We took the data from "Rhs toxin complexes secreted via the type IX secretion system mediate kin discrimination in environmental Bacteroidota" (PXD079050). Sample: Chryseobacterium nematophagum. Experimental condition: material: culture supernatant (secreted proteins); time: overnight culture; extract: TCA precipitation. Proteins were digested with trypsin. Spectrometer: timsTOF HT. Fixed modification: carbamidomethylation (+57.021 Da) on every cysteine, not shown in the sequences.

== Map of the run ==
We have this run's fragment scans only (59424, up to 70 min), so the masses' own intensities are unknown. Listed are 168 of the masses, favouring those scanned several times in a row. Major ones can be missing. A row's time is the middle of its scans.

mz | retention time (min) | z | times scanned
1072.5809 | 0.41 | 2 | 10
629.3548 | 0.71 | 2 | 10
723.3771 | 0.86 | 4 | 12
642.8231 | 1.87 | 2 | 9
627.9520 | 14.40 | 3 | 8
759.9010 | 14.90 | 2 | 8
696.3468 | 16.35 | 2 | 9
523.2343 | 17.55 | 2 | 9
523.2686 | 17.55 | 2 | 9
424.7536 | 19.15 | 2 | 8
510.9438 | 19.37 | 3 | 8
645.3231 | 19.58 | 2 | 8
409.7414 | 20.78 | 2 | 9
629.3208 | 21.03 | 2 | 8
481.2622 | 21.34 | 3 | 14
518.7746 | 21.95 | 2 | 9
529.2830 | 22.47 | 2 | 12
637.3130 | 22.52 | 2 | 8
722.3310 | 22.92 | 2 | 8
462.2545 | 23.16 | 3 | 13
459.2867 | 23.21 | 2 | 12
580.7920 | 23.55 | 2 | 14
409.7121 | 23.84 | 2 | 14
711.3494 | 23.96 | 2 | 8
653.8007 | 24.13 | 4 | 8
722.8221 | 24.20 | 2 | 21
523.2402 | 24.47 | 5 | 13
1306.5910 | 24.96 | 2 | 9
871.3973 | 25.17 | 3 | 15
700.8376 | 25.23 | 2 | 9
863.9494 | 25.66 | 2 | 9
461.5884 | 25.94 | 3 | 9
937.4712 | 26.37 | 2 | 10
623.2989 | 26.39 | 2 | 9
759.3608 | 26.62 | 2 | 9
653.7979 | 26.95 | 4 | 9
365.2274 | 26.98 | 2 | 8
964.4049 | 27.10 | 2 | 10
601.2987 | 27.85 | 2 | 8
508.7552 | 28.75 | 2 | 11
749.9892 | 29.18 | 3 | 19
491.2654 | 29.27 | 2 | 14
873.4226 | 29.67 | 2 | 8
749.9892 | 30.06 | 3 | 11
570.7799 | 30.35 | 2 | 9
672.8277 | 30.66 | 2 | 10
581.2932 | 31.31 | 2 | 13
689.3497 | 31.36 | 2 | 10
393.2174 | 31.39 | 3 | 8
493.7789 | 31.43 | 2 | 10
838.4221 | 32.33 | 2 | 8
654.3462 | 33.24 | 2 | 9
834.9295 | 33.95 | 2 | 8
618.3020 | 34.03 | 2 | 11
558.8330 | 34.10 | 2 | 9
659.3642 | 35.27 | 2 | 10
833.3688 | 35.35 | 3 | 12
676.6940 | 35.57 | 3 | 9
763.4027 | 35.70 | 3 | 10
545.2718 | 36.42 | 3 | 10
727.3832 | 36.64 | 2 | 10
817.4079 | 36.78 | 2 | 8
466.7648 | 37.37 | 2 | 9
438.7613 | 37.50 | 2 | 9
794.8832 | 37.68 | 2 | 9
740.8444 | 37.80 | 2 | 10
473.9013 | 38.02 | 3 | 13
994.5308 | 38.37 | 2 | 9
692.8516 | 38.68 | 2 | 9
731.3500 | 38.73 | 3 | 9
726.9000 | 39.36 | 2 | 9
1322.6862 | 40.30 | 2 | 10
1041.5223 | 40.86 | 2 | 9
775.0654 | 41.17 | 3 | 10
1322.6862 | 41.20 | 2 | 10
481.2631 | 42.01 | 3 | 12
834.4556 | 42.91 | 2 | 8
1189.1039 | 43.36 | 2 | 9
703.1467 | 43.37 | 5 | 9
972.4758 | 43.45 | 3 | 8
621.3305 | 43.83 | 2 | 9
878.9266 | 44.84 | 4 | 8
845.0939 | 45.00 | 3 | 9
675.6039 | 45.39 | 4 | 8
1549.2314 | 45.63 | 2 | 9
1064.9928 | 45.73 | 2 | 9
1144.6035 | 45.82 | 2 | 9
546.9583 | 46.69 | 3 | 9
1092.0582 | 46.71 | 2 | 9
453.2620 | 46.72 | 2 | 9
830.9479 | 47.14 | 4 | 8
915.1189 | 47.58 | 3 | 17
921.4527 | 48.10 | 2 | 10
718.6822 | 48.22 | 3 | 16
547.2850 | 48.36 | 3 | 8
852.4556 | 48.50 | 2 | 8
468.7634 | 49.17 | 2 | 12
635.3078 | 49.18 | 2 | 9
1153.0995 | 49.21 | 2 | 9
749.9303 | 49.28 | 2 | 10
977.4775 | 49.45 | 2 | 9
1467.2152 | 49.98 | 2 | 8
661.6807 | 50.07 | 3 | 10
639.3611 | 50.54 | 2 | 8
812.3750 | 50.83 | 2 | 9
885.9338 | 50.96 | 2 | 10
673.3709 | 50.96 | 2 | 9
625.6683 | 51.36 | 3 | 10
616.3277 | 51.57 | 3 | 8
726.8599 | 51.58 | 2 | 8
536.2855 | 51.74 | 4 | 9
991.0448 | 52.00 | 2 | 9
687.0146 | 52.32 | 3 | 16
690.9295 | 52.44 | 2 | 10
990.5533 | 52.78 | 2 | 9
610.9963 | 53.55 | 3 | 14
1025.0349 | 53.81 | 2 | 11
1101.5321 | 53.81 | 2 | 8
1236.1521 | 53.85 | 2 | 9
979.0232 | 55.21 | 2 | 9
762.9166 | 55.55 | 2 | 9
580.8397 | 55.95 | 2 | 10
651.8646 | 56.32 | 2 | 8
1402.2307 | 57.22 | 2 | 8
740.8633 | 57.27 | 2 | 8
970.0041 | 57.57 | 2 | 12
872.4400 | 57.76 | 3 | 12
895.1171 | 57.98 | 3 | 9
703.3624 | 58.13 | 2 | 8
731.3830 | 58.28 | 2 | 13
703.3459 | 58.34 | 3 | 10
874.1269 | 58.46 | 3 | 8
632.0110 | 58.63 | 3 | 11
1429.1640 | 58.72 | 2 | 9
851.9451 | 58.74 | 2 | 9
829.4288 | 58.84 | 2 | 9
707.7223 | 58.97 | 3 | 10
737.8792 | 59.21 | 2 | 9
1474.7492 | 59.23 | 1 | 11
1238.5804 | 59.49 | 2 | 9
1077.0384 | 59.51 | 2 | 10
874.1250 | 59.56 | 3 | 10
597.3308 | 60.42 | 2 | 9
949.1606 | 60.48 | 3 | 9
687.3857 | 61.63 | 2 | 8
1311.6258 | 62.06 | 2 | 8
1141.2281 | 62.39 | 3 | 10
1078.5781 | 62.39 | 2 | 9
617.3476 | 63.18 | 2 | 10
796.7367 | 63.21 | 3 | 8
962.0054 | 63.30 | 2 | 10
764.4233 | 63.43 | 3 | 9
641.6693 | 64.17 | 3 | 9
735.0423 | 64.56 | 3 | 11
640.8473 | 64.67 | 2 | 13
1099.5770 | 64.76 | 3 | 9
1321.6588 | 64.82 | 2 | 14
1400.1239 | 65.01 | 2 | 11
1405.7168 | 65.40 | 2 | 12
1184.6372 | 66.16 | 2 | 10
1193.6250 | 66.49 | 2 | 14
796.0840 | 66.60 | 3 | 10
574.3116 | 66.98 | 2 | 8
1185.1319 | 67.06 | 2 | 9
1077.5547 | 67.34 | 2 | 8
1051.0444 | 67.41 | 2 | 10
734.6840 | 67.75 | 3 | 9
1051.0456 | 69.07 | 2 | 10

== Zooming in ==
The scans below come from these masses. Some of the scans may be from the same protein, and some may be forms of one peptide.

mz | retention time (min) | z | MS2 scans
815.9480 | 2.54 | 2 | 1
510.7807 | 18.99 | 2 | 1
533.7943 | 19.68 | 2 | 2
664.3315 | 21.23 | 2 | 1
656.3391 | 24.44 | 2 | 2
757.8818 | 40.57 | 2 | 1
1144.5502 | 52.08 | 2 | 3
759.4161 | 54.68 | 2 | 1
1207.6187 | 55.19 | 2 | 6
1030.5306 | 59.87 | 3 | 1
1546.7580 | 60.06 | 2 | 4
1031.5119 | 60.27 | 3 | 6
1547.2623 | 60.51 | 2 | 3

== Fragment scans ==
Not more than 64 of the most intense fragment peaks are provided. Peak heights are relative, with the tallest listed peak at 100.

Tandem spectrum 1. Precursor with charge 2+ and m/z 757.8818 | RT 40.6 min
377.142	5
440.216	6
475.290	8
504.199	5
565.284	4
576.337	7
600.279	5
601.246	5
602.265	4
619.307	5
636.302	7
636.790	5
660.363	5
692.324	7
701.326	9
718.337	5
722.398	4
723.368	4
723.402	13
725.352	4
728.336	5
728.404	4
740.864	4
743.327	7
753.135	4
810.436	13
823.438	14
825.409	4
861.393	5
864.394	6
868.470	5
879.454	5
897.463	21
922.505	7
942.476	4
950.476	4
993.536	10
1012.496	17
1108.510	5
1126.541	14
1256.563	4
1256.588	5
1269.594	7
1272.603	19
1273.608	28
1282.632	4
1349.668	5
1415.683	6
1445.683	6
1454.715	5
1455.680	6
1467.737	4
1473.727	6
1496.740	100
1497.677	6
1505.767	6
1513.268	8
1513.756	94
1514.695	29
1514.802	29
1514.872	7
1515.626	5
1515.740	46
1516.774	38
ID: QIFNDSSFTSQLK 0.99
Peaks accounted for:
377.142	5	?
440.216	6	?
475.290	8	y(4)
504.199	5	?
565.284	4	?
576.337	7	y(5)
600.279	5	b(5)-H2O
601.246	5	?
602.265	4	?
619.307	5	?
636.302	7	?
636.790	5	?
660.363	5	?
692.324	7	?
701.326	9	?
718.337	5	?
722.398	4	?
723.368	4	?
723.402	13	y(6)
725.352	4	?
728.336	5	?
728.404	4	?
740.864	4	?
743.327	7	?
753.135	4	?
810.436	13	y(7)
823.438	14	?
825.409	4	?
861.393	5	?
864.394	6	?
868.470	5	?
879.454	5	y(8)-H2O
897.463	21	y(8)
922.505	7	?
942.476	4	?
950.476	4	?
993.536	10	?
1012.496	17	y(9)
1108.510	5	?
1126.541	14	y(10)
1256.563	4	?
1256.588	5	y(11)-NH3
1269.594	7	?
1272.603	19	?
1273.608	28	y(11)
1282.632	4	?
1349.668	5	?
1415.683	6	?
1445.683	6	?
1454.715	5	?
1455.680	6	?
1467.737	4	?
1473.727	6	?
1496.740	100	?
1497.677	6	?
1505.767	6	?
1513.268	8	?
1513.756	94	?
1514.695	29	?
1514.802	29	?
1514.872	7	?
1515.626	5	?
1515.740	46	?
1516.774	38	?

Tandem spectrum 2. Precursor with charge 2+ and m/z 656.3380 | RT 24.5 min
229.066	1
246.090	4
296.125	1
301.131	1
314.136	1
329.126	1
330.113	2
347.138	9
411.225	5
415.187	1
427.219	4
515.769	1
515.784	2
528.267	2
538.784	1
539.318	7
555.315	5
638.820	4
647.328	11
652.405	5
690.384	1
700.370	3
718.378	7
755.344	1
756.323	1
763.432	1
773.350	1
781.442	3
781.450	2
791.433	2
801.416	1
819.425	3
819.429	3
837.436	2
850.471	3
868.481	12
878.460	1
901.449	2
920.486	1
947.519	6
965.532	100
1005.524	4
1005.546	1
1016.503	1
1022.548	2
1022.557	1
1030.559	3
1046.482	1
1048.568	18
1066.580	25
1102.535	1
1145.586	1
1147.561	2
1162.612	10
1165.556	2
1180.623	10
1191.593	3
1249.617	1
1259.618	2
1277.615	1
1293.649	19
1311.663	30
ID: MNTPSELKYTK 0.99
Peaks accounted for:
229.066	1	b(2)-NH3
246.090	4	b(2)
296.125	1	int. PSE-H2O
301.131	1	?
314.136	1	int. PSE
329.126	1	b(3)-H2O
330.113	2	b(3)-NH3
347.138	9	b(3)
411.225	5	y(3)
415.187	1	?
427.219	4	int. PSEL
515.769	1	?
515.784	2	?
528.267	2	?
538.784	1	?
539.318	7	y(4)
555.315	5	int. PSELK
638.820	4	?
647.328	11	p-H2O++
652.405	5	y(5)
690.384	1	?
700.370	3	?
718.378	7	int. PSELKY
755.344	1	b(7)-H2O
756.323	1	b(7)-NH3
763.432	1	y(6)-H2O
773.350	1	b(7)
781.442	3	y(6)
781.450	2	?
791.433	2	?
801.416	1	?
819.425	3	?
819.429	3	?
837.436	2	?
850.471	3	y(7)-H2O
868.481	12	y(7)
878.460	1	?
901.449	2	b(8)
920.486	1	?
947.519	6	y(8)-H2O
965.532	100	y(8)
1005.524	4	?
1005.546	1	?
1016.503	1	?
1022.548	2	?
1022.557	1	?
1030.559	3	?
1046.482	1	?
1048.568	18	y(9)-H2O
1066.580	25	y(9)
1102.535	1	?
1145.586	1	?
1147.561	2	?
1162.612	10	y(10)-H2O
1165.556	2	b(10)
1180.623	10	y(10)
1191.593	3	?
1249.617	1	?
1259.618	2	?
1277.615	1	?
1293.649	19	?
1311.663	30	p

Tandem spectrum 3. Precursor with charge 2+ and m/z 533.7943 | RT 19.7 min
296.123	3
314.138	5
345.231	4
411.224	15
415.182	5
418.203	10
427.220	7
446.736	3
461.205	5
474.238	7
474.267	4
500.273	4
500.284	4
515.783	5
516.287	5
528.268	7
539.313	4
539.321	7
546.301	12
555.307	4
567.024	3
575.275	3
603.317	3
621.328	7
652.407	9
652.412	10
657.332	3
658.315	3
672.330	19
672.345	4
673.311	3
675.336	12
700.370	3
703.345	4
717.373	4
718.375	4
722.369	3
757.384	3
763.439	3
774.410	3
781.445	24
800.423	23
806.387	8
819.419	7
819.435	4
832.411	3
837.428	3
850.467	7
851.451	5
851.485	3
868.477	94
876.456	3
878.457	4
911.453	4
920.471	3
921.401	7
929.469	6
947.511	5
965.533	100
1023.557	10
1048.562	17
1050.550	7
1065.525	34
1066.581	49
Compared with scan 2, the neutral mass is about 245.09 Da lighter. The peaks in common include scan 2's y(3), y(4), y(5), y(6), y(7) and y(8). Moved by the same mass: scan 2's b(7) to 528.27 (b(5) here), b(10) to 920.47 (b(8) here).
ID: TPSELKYTK 0.99
Peaks accounted for:
296.123	3	?
314.138	5	?
345.231	4	?
411.224	15	y(3)
415.182	5	b(4)
418.203	10	?
427.220	7	int. PSEL
446.736	3	?
461.205	5	?
474.238	7	?
474.267	4	y(8)-H2O++
500.273	4	a(5)
500.284	4	?
515.783	5	?
516.287	5	?
528.268	7	b(5)
539.313	4	?
539.321	7	y(4)
546.301	12	?
555.307	4	?
567.024	3	?
575.275	3	?
603.317	3	?
621.328	7	?
652.407	9	y(5)
652.412	10	?
657.332	3	?
658.315	3	?
672.330	19	?
672.345	4	?
673.311	3	?
675.336	12	?
700.370	3	?
703.345	4	?
717.373	4	?
718.375	4	int. PSELKY
722.369	3	?
757.384	3	?
763.439	3	y(6)-H2O
774.410	3	?
781.445	24	y(6)
800.423	23	?
806.387	8	?
819.419	7	b(7)
819.435	4	?
832.411	3	?
837.428	3	?
850.467	7	y(7)-H2O
851.451	5	y(7)-NH3
851.485	3	?
868.477	94	y(7)
876.456	3	?
878.457	4	?
911.453	4	?
920.471	3	b(8)
921.401	7	?
929.469	6	?
947.511	5	y(8)-H2O
965.533	100	y(8)
1023.557	10	?
1048.562	17	?
1050.550	7	?
1065.525	34	?
1066.581	49	p

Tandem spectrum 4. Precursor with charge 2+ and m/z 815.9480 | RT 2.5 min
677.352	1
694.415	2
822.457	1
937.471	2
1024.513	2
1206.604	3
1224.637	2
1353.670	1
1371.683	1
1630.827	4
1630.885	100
ID: RIEFIYDSISFIK 0.90
Peaks accounted for:
677.352	1	b(11)-H2O++
694.415	2	y(6)
822.457	1	b(6)
937.471	2	b(7)
1024.513	2	b(8)
1206.604	3	b(10)-H2O
1224.637	2	b(10)
1353.670	1	b(11)-H2O
1371.683	1	b(11)
1630.827	4	?
1630.885	100	p

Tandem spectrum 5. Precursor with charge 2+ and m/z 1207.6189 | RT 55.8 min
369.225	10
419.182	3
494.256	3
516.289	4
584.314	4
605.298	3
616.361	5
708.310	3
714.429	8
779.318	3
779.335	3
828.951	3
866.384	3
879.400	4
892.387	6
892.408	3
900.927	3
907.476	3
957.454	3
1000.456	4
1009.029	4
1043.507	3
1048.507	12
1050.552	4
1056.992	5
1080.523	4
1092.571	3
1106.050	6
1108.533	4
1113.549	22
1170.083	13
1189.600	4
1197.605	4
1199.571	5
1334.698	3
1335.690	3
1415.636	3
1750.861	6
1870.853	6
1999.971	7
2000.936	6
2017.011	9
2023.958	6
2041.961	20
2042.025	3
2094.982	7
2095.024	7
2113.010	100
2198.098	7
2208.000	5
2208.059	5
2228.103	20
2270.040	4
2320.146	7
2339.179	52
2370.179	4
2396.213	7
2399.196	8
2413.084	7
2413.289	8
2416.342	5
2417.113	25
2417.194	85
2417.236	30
ID: LEIAEGADHTALLSAEEYQAIIG 0.90
Peaks accounted for:
369.225	10	?
419.182	3	?
494.256	3	?
516.289	4	?
584.314	4	?
605.298	3	?
616.361	5	?
708.310	3	?
714.429	8	?
779.318	3	?
779.335	3	?
828.951	3	?
866.384	3	?
879.400	4	?
892.387	6	?
892.408	3	?
900.927	3	?
907.476	3	?
957.454	3	b(18)++
1000.456	4	?
1009.029	4	?
1043.507	3	?
1048.507	12	b(20)-NH3++
1050.552	4	?
1056.992	5	b(20)++
1080.523	4	y(10)
1092.571	3	?
1106.050	6	?
1108.533	4	b(11)
1113.549	22	b(21)++
1170.083	13	b(22)++
1189.600	4	?
1197.605	4	?
1199.571	5	?
1334.698	3	b(13)
1335.690	3	b(13) 13C
1415.636	3	?
1750.861	6	b(17)
1870.853	6	?
1999.971	7	?
2000.936	6	?
2017.011	9	?
2023.958	6	b(19)-H2O
2041.961	20	b(19)
2042.025	3	?
2094.982	7	b(20)-H2O
2095.024	7	?
2113.010	100	b(20)
2198.098	7	?
2208.000	5	?
2208.059	5	b(21)-H2O
2228.103	20	?
2270.040	4	?
2320.146	7	?
2339.179	52	b(22)
2370.179	4	?
2396.213	7	?
2399.196	8	?
2413.084	7	?
2413.289	8	?
2416.342	5	?
2417.113	25	?
2417.194	85	?
2417.236	30	?

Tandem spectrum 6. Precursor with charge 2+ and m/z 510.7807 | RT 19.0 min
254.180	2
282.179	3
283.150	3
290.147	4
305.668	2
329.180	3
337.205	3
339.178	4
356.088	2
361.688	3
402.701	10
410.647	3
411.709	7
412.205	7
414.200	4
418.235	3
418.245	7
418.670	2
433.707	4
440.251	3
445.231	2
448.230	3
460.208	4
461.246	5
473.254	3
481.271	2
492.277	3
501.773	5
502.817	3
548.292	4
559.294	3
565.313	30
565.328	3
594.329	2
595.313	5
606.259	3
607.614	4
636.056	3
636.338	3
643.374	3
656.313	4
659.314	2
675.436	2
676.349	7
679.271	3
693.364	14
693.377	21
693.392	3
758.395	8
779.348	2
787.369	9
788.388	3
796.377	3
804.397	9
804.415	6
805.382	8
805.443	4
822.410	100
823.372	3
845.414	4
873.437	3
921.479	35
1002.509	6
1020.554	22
ID: VVEQFKDR 0.99
Peaks accounted for:
254.180	2	?
282.179	3	?
283.150	3	?
290.147	4	y(2)
305.668	2	?
329.180	3	?
337.205	3	?
339.178	4	?
356.088	2	?
361.688	3	?
402.701	10	y(6)-H2O++
410.647	3	?
411.709	7	y(6)++
412.205	7	?
414.200	4	?
418.235	3	?
418.245	7	y(3)
418.670	2	?
433.707	4	?
440.251	3	?
445.231	2	?
448.230	3	?
460.208	4	?
461.246	5	y(7)++
473.254	3	?
481.271	2	?
492.277	3	?
501.773	5	p-H2O++
502.817	3	?
548.292	4	y(4)-NH3
559.294	3	?
565.313	30	y(4)
565.328	3	?
594.329	2	?
595.313	5	?
606.259	3	?
607.614	4	?
636.056	3	?
636.338	3	?
643.374	3	?
656.313	4	?
659.314	2	?
675.436	2	?
676.349	7	y(5)-NH3
679.271	3	?
693.364	14	y(5)
693.377	21	?
693.392	3	?
758.395	8	?
779.348	2	?
787.369	9	?
788.388	3	?
796.377	3	?
804.397	9	y(6)-H2O
804.415	6	?
805.382	8	y(6)-NH3
805.443	4	?
822.410	100	y(6)
823.372	3	?
845.414	4	?
873.437	3	?
921.479	35	y(7)
1002.509	6	?
1020.554	22	p

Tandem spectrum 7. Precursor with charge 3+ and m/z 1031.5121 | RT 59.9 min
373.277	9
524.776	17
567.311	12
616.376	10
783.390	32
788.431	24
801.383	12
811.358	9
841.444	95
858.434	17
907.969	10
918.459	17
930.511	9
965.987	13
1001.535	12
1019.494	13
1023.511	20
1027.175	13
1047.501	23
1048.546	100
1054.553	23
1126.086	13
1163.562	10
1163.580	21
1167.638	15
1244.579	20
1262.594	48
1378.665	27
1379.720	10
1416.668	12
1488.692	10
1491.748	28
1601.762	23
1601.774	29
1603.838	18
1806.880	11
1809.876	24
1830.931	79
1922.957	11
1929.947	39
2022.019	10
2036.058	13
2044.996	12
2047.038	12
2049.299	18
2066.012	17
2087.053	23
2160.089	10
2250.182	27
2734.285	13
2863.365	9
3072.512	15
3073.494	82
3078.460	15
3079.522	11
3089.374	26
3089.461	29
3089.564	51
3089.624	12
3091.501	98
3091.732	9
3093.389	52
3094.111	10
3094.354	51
ID: VIEFNSDLESQPELLNTDPYGDGWIIK 0.90
Peaks accounted for:
373.277	9	y(3)
524.776	17	y(9)++
567.311	12	int. PELLN
616.376	10	y(5)
783.390	32	?
788.431	24	y(7)
801.383	12	?
811.358	9	?
841.444	95	?
858.434	17	y(15)-H2O++
907.969	10	?
918.459	17	b(8)
930.511	9	?
965.987	13	?
1001.535	12	?
1019.494	13	?
1023.511	20	y(18)++
1027.175	13	?
1047.501	23	b(9)
1048.546	100	y(9)
1054.553	23	?
1126.086	13	?
1163.562	10	?
1163.580	21	y(10)
1167.638	15	?
1244.579	20	b(11)-H2O
1262.594	48	b(11)
1378.665	27	y(12)
1379.720	10	?
1416.668	12	?
1488.692	10	b(13)
1491.748	28	y(13)
1601.762	23	?
1601.774	29	b(14)
1603.838	18	?
1806.880	11	?
1809.876	24	?
1830.931	79	y(16)
1922.957	11	?
1929.947	39	b(17)
2022.019	10	?
2036.058	13	?
2044.996	12	b(18)
2047.038	12	?
2049.299	18	?
2066.012	17	?
2087.053	23	?
2160.089	10	?
2250.182	27	?
2734.285	13	y(24)-NH3
2863.365	9	y(25)-NH3
3072.512	15	?
3073.494	82	?
3078.460	15	?
3079.522	11	?
3089.374	26	?
3089.461	29	?
3089.564	51	?
3089.624	12	?
3091.501	98	?
3091.732	9	?
3093.389	52	?
3094.111	10	?
3094.354	51	?

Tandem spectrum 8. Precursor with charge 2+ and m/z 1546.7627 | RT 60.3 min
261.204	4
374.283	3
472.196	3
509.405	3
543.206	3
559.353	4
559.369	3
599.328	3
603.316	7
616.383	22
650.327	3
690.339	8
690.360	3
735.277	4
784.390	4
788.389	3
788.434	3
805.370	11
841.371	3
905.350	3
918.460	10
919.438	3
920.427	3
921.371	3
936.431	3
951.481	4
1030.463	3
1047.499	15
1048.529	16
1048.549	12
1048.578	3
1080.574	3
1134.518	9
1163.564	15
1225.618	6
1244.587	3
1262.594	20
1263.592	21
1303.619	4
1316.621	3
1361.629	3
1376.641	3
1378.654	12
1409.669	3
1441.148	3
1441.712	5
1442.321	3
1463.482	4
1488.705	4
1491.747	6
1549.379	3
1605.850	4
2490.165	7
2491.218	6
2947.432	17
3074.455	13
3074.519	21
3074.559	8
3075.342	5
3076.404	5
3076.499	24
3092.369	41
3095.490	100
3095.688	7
The same neutral mass as scan 7, in a different charge state and at about the same time. The peaks in common include that scan's b(11), b(13), y(5), y(7), y(9), y(10), y(12) and y(13).
ID: VIEFNSDLESQPELLNTDPYGDGWIIK 0.99
Peaks accounted for:
261.204	4	?
374.283	3	?
472.196	3	?
509.405	3	?
543.206	3	?
559.353	4	y(4)
559.369	3	?
599.328	3	?
603.316	7	b(5)
616.383	22	y(5)
650.327	3	?
690.339	8	b(6)
690.360	3	?
735.277	4	?
784.390	4	?
788.389	3	?
788.434	3	y(7)
805.370	11	b(7)
841.371	3	?
905.350	3	?
918.460	10	b(8)
919.438	3	?
920.427	3	?
921.371	3	?
936.431	3	?
951.481	4	y(8)
1030.463	3	b(9)-NH3
1047.499	15	b(9)
1048.529	16	?
1048.549	12	y(9)
1048.578	3	?
1080.574	3	?
1134.518	9	b(10)
1163.564	15	y(10)
1225.618	6	?
1244.587	3	b(11)-H2O
1262.594	20	b(11)
1263.592	21	b(11) 13C
1303.619	4	?
1316.621	3	?
1361.629	3	y(12)-NH3
1376.641	3	?
1378.654	12	y(12)
1409.669	3	?
1441.148	3	?
1441.712	5	?
1442.321	3	?
1463.482	4	?
1488.705	4	b(13)
1491.747	6	y(13)
1549.379	3	?
1605.850	4	?
2490.165	7	y(22)
2491.218	6	?
2947.432	17	?
3074.455	13	?
3074.519	21	?
3074.559	8	?
3075.342	5	?
3076.404	5	?
3076.499	24	?
3092.369	41	?
3095.490	100	?
3095.688	7	?

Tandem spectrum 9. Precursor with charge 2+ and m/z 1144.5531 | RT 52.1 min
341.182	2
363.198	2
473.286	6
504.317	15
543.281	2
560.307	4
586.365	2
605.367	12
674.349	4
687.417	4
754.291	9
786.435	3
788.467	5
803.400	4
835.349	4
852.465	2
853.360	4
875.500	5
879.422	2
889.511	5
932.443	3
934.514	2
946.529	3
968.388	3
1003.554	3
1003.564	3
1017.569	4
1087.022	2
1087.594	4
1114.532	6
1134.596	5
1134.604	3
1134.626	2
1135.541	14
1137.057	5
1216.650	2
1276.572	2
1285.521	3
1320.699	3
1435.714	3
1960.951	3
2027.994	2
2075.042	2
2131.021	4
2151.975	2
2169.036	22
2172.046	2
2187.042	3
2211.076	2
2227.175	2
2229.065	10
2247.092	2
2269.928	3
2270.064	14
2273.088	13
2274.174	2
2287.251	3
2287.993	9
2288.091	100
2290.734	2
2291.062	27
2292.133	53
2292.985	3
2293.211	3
ID: SAYETSDVDSVMNGNITPFLK 0.90
Peaks accounted for:
341.182	2	?
363.198	2	?
473.286	6	?
504.317	15	y(4)
543.281	2	?
560.307	4	?
586.365	2	?
605.367	12	y(5)
674.349	4	?
687.417	4	?
754.291	9	b(7)
786.435	3	?
788.467	5	?
803.400	4	?
835.349	4	b(8)-H2O
852.465	2	?
853.360	4	b(8)
875.500	5	?
879.422	2	?
889.511	5	y(8)
932.443	3	?
934.514	2	?
946.529	3	?
968.388	3	b(9)
1003.554	3	y(9)
1003.564	3	?
1017.569	4	?
1087.022	2	?
1087.594	4	?
1114.532	6	?
1134.596	5	y(10)
1134.604	3	?
1134.626	2	?
1135.541	14	p-H2O++
1137.057	5	?
1216.650	2	y(11)-NH3
1276.572	2	?
1285.521	3	b(12)
1320.699	3	y(12)
1435.714	3	y(13)
1960.951	3	?
2027.994	2	?
2075.042	2	?
2131.021	4	?
2151.975	2	?
2169.036	22	?
2172.046	2	?
2187.042	3	?
2211.076	2	?
2227.175	2	?
2229.065	10	?
2247.092	2	?
2269.928	3	?
2270.064	14	?
2273.088	13	?
2274.174	2	?
2287.251	3	?
2287.993	9	?
2288.091	100	?
2290.734	2	?
2291.062	27	?
2292.133	53	?
2292.985	3	?
2293.211	3	?

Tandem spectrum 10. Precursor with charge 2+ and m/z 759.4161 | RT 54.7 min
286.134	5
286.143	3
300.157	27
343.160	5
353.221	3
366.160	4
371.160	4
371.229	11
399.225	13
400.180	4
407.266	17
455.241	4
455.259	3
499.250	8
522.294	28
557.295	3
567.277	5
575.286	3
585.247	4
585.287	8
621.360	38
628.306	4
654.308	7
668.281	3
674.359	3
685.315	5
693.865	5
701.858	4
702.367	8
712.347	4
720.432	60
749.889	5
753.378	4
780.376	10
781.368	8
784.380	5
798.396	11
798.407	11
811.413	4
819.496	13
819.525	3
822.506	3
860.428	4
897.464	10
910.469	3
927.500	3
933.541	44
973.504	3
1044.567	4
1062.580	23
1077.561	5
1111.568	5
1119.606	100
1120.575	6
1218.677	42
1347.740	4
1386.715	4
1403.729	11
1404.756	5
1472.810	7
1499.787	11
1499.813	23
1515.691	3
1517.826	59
ID: IGEVGENVVVDFLK 0.99
Peaks accounted for:
286.134	5	?
286.143	3	int. GEV
300.157	27	b(3)
343.160	5	int. ENV
353.221	3	?
366.160	4	?
371.160	4	?
371.229	11	a(4)
399.225	13	b(4)
400.180	4	?
407.266	17	y(3)
455.241	4	?
455.259	3	?
499.250	8	?
522.294	28	y(4)
557.295	3	a(6)
567.277	5	b(6)-H2O
575.286	3	?
585.247	4	?
585.287	8	b(6)
621.360	38	y(5)
628.306	4	?
654.308	7	?
668.281	3	?
674.359	3	y(12)++
685.315	5	?
693.865	5	y(13)-H2O++
701.858	4	?
702.367	8	?
712.347	4	?
720.432	60	y(6)
749.889	5	?
753.378	4	?
780.376	10	b(8)-H2O
781.368	8	b(8)-NH3
784.380	5	?
798.396	11	b(8)
798.407	11	?
811.413	4	?
819.496	13	y(7)
819.525	3	?
822.506	3	?
860.428	4	?
897.464	10	b(9)
910.469	3	?
927.500	3	?
933.541	44	y(8)
973.504	3	?
1044.567	4	y(9)-H2O
1062.580	23	y(9)
1077.561	5	?
1111.568	5	b(11)
1119.606	100	y(10)
1120.575	6	?
1218.677	42	y(11)
1347.740	4	y(12)
1386.715	4	y(13)-H2O
1403.729	11	?
1404.756	5	y(13)
1472.810	7	?
1499.787	11	?
1499.813	23	?
1515.691	3	?
1517.826	59	p

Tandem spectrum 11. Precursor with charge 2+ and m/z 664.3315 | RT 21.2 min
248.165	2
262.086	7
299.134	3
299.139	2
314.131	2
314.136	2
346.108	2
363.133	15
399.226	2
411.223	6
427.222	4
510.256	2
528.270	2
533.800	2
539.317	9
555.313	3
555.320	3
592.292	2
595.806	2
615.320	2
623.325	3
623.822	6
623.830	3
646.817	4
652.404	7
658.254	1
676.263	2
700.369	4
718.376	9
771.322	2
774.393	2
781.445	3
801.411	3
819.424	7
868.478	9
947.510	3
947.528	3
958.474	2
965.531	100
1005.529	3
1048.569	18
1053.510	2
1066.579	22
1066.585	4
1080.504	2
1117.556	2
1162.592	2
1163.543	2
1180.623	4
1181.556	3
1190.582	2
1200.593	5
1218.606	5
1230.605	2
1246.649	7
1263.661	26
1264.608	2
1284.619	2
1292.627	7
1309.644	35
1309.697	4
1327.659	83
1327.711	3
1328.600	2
Relative to scan 2, the neutral mass is about 15.99 Da heavier. Recurring here: that scan's y(3), y(4), y(5), y(6), y(7), y(8), y(9) and y(10). Moved by the same mass: that scan's b(2) to 262.09, b(3) to 363.13, b(10) to 1181.56.
ID: M(ox)NTPSELKYTK 0.99
Peaks accounted for:
248.165	2	y(2)
262.086	7	b(2)
299.134	3	b(3)-CH4SO
299.139	2	?
314.131	2	?
314.136	2	int. PSE
346.108	2	b(3)-NH3
363.133	15	b(3)
399.226	2	?
411.223	6	y(3)
427.222	4	int. PSEL
510.256	2	?
528.270	2	?
533.800	2	y(9)++
539.317	9	y(4)
555.313	3	int. PSELK
555.320	3	?
592.292	2	?
595.806	2	?
615.320	2	?
623.325	3	?
623.822	6	?
623.830	3	?
646.817	4	?
652.404	7	y(5)
658.254	1	b(6)-H2O
676.263	2	b(6)
700.369	4	?
718.376	9	int. PSELKY
771.322	2	?
774.393	2	?
781.445	3	y(6)
801.411	3	?
819.424	7	?
868.478	9	y(7)
947.510	3	?
947.528	3	y(8)-H2O
958.474	2	?
965.531	100	y(8)
1005.529	3	?
1048.569	18	y(9)-H2O
1053.510	2	?
1066.579	22	y(9)
1066.585	4	?
1080.504	2	b(9)
1117.556	2	b(10)-CH4SO
1162.592	2	?
1163.543	2	b(10)-H2O
1180.623	4	y(10)
1181.556	3	b(10)
1190.582	2	?
1200.593	5	?
1218.606	5	?
1230.605	2	?
1246.649	7	?
1263.661	26	?
1264.608	2	?
1284.619	2	?
1292.627	7	?
1309.644	35	?
1309.697	4	?
1327.659	83	p
1327.711	3	?
1328.600	2	?

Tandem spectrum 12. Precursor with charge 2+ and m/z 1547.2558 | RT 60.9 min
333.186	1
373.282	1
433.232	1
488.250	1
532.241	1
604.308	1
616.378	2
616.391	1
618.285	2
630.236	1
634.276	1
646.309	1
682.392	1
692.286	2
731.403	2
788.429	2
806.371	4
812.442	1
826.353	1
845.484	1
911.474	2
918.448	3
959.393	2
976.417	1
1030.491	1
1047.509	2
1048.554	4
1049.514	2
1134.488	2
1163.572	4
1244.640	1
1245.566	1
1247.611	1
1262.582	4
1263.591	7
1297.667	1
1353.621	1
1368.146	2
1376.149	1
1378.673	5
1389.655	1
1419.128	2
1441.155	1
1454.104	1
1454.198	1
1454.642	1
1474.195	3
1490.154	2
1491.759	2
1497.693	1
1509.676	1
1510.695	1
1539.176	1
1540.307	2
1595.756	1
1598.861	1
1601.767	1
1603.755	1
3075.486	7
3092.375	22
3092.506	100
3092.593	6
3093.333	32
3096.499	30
ID: VIEFNSDLESQPELLNTDPYGDGWIIK with an M+1 precursor 0.80; VIEFNSDLESQ(deam)PELLNTDPYGDGWIIK 0.05
Either deamidation, or the instrument picked a heavier isotope.
Peaks accounted for (top candidate):
333.186	1	?
373.282	1	y(3)
433.232	1	?
488.250	1	?
532.241	1	?
604.308	1	?
616.378	2	y(5)
616.391	1	?
618.285	2	?
630.236	1	?
634.276	1	?
646.309	1	?
682.392	1	?
692.286	2	?
731.403	2	y(6)
788.429	2	y(7)
806.371	4	?
812.442	1	?
826.353	1	?
845.484	1	?
911.474	2	?
918.448	3	b(8)
959.393	2	?
976.417	1	?
1030.491	1	b(9)-NH3
1047.509	2	b(9)
1048.554	4	y(9)
1049.514	2	?
1134.488	2	?
1163.572	4	y(10)
1244.640	1	?
1245.566	1	b(11)-NH3
1247.611	1	y(11)-NH3
1262.582	4	b(11)
1263.591	7	b(11) 13C
1297.667	1	?
1353.621	1	?
1368.146	2	?
1376.149	1	y(24)++
1378.673	5	y(12)
1389.655	1	?
1419.128	2	?
1441.155	1	?
1454.104	1	?
1454.198	1	?
1454.642	1	?
1474.195	3	?
1490.154	2	?
1491.759	2	y(13)
1497.693	1	?
1509.676	1	?
1510.695	1	?
1539.176	1	?
1540.307	2	?
1595.756	1	?
1598.861	1	?
1601.767	1	b(14)
1603.755	1	?
3075.486	7	?
3092.375	22	?
3092.506	100	p
3092.593	6	?
3093.333	32	?
3096.499	30	?

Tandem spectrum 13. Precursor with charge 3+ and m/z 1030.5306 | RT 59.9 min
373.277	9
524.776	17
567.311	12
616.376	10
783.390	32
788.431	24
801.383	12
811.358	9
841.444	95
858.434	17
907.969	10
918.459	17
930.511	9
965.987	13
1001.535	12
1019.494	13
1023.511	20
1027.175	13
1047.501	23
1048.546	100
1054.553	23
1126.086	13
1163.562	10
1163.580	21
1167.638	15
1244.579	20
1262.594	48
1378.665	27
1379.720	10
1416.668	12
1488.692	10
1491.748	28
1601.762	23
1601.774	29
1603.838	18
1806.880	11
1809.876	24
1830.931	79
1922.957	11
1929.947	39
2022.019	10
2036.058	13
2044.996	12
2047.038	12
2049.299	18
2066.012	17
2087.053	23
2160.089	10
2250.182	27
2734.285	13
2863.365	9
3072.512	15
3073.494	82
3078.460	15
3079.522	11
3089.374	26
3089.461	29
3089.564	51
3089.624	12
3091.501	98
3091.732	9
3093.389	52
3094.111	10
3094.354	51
ID: VIEFNSKLEAQPELLNTDPYGDGWIIK 0.90
Peaks accounted for:
373.277	9	y(3)
524.776	17	y(9)++
567.311	12	int. PELLN
616.376	10	y(5)
783.390	32	?
788.431	24	y(7)
801.383	12	?
811.358	9	?
841.444	95	?
858.434	17	y(15)-H2O++
907.969	10	?
918.459	17	?
930.511	9	?
965.987	13	?
1001.535	12	?
1019.494	13	?
1023.511	20	?
1027.175	13	?
1047.501	23	?
1048.546	100	y(9)
1054.553	23	?
1126.086	13	?
1163.562	10	?
1163.580	21	y(10)
1167.638	15	?
1244.579	20	?
1262.594	48	?
1378.665	27	y(12)
1379.720	10	?
1416.668	12	?
1488.692	10	?
1491.748	28	y(13)
1601.762	23	?
1601.774	29	?
1603.838	18	?
1806.880	11	?
1809.876	24	?
1830.931	79	y(16)
1922.957	11	?
1929.947	39	?
2022.019	10	?
2036.058	13	?
2044.996	12	?
2047.038	12	?
2049.299	18	?
2066.012	17	?
2087.053	23	?
2160.089	10	?
2250.182	27	?
2734.285	13	?
2863.365	9	?
3072.512	15	?
3073.494	82	?
3078.460	15	?
3079.522	11	?
3089.374	26	?
3089.461	29	?
3089.564	51	p
3089.624	12	?
3091.501	98	?
3091.732	9	?
3093.389	52	?
3094.111	10	?
3094.354	51	?

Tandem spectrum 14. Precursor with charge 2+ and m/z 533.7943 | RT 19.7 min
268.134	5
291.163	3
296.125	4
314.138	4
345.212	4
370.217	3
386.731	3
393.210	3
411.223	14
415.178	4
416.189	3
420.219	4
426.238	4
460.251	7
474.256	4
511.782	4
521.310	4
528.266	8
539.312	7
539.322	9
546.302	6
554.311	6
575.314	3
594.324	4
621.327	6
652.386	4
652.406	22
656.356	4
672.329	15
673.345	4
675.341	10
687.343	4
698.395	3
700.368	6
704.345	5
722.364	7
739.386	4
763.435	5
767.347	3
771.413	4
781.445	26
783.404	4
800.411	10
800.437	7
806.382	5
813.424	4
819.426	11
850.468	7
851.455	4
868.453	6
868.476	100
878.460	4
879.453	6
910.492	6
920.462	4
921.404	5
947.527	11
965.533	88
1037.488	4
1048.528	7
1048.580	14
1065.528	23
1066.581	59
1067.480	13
Same precursor as scan 3 and at about the same time. Shared peaks include that scan's b(7), b(8), y(3), y(4), y(5), y(6), y(7) and y(8).
ID: TPSELKYTK 0.99
Peaks accounted for:
268.134	5	b(3)-H2O
291.163	3	?
296.125	4	?
314.138	4	?
345.212	4	?
370.217	3	?
386.731	3	?
393.210	3	y(3)-H2O
411.223	14	y(3)
415.178	4	b(4)
416.189	3	?
420.219	4	?
426.238	4	?
460.251	7	?
474.256	4	y(8)-H2O++
511.782	4	?
521.310	4	y(4)-H2O
528.266	8	b(5)
539.312	7	?
539.322	9	y(4)
546.302	6	?
554.311	6	?
575.314	3	?
594.324	4	?
621.327	6	?
652.386	4	?
652.406	22	y(5)
656.356	4	b(6)
672.329	15	?
673.345	4	?
675.341	10	?
687.343	4	?
698.395	3	?
700.368	6	?
704.345	5	?
722.364	7	?
739.386	4	?
763.435	5	y(6)-H2O
767.347	3	?
771.413	4	?
781.445	26	y(6)
783.404	4	?
800.411	10	?
800.437	7	?
806.382	5	?
813.424	4	?
819.426	11	b(7)
850.468	7	y(7)-H2O
851.455	4	y(7)-NH3
868.453	6	?
868.476	100	y(7)
878.460	4	?
879.453	6	?
910.492	6	?
920.462	4	b(8)
921.404	5	?
947.527	11	y(8)-H2O
965.533	88	y(8)
1037.488	4	?
1048.528	7	?
1048.580	14	?
1065.528	23	?
1066.581	59	p
1067.480	13	?

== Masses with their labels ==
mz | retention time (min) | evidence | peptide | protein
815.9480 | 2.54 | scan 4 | RIEFIYDSISFIK | GAPS4 PD-(D/E)XK nuclease domain-containing protein (A0A3M7LAX9)
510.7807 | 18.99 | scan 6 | VVEQFKDR | GAPS4 PD-(D/E)XK nuclease domain-containing protein (A0A3M7LAX9)
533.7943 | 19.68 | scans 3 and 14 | TPSELKYTK | gcvH
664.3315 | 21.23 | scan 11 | M(ox)NTPSELKYTK | gcvH
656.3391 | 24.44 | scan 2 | MNTPSELKYTK | gcvH
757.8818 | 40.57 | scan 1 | QIFNDSSFTSQLK | GAPS4 PD-(D/E)XK nuclease domain-containing protein (A0A3M7LAX9)
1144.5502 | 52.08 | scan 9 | SAYETSDVDSVMNGNITPFLK | prfB
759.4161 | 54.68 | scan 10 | IGEVGENVVVDFLK | GAPS4 PD-(D/E)XK nuclease domain-containing protein (A0A3M7LAX9)
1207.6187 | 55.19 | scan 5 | LEIAEGADHTALLSAEEYQAIIG | gcvH
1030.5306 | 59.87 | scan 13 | VIEFNSKLEAQPELLNTDPYGDGWIIK | a variant or close relative of gcvH
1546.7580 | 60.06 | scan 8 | VIEFNSDLESQPELLNTDPYGDGWIIK | gcvH
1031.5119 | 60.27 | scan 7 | VIEFNSDLESQPELLNTDPYGDGWIIK | gcvH
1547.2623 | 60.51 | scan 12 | VIEFNSDLESQPELLNTDPYGDGWIIK with an M+1 precursor (uncertain) | gcvH

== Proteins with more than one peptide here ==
- Scans 1, 4, 6 and 10: 4 peptides of GAPS4 PD-(D/E)XK nuclease domain-containing protein (D1632_08770, A0A3M7LAX9). These scans cover residues 8-21, 82-89, 163-175 and 279-291 of its 300 residues.
- Scans 2, 3, 5, 7, 8, 11, 12, 13 and 14: 5 peptides of Glycine cleavage system H protein (gcvH, A0A3M7LE55) or of its close relatives.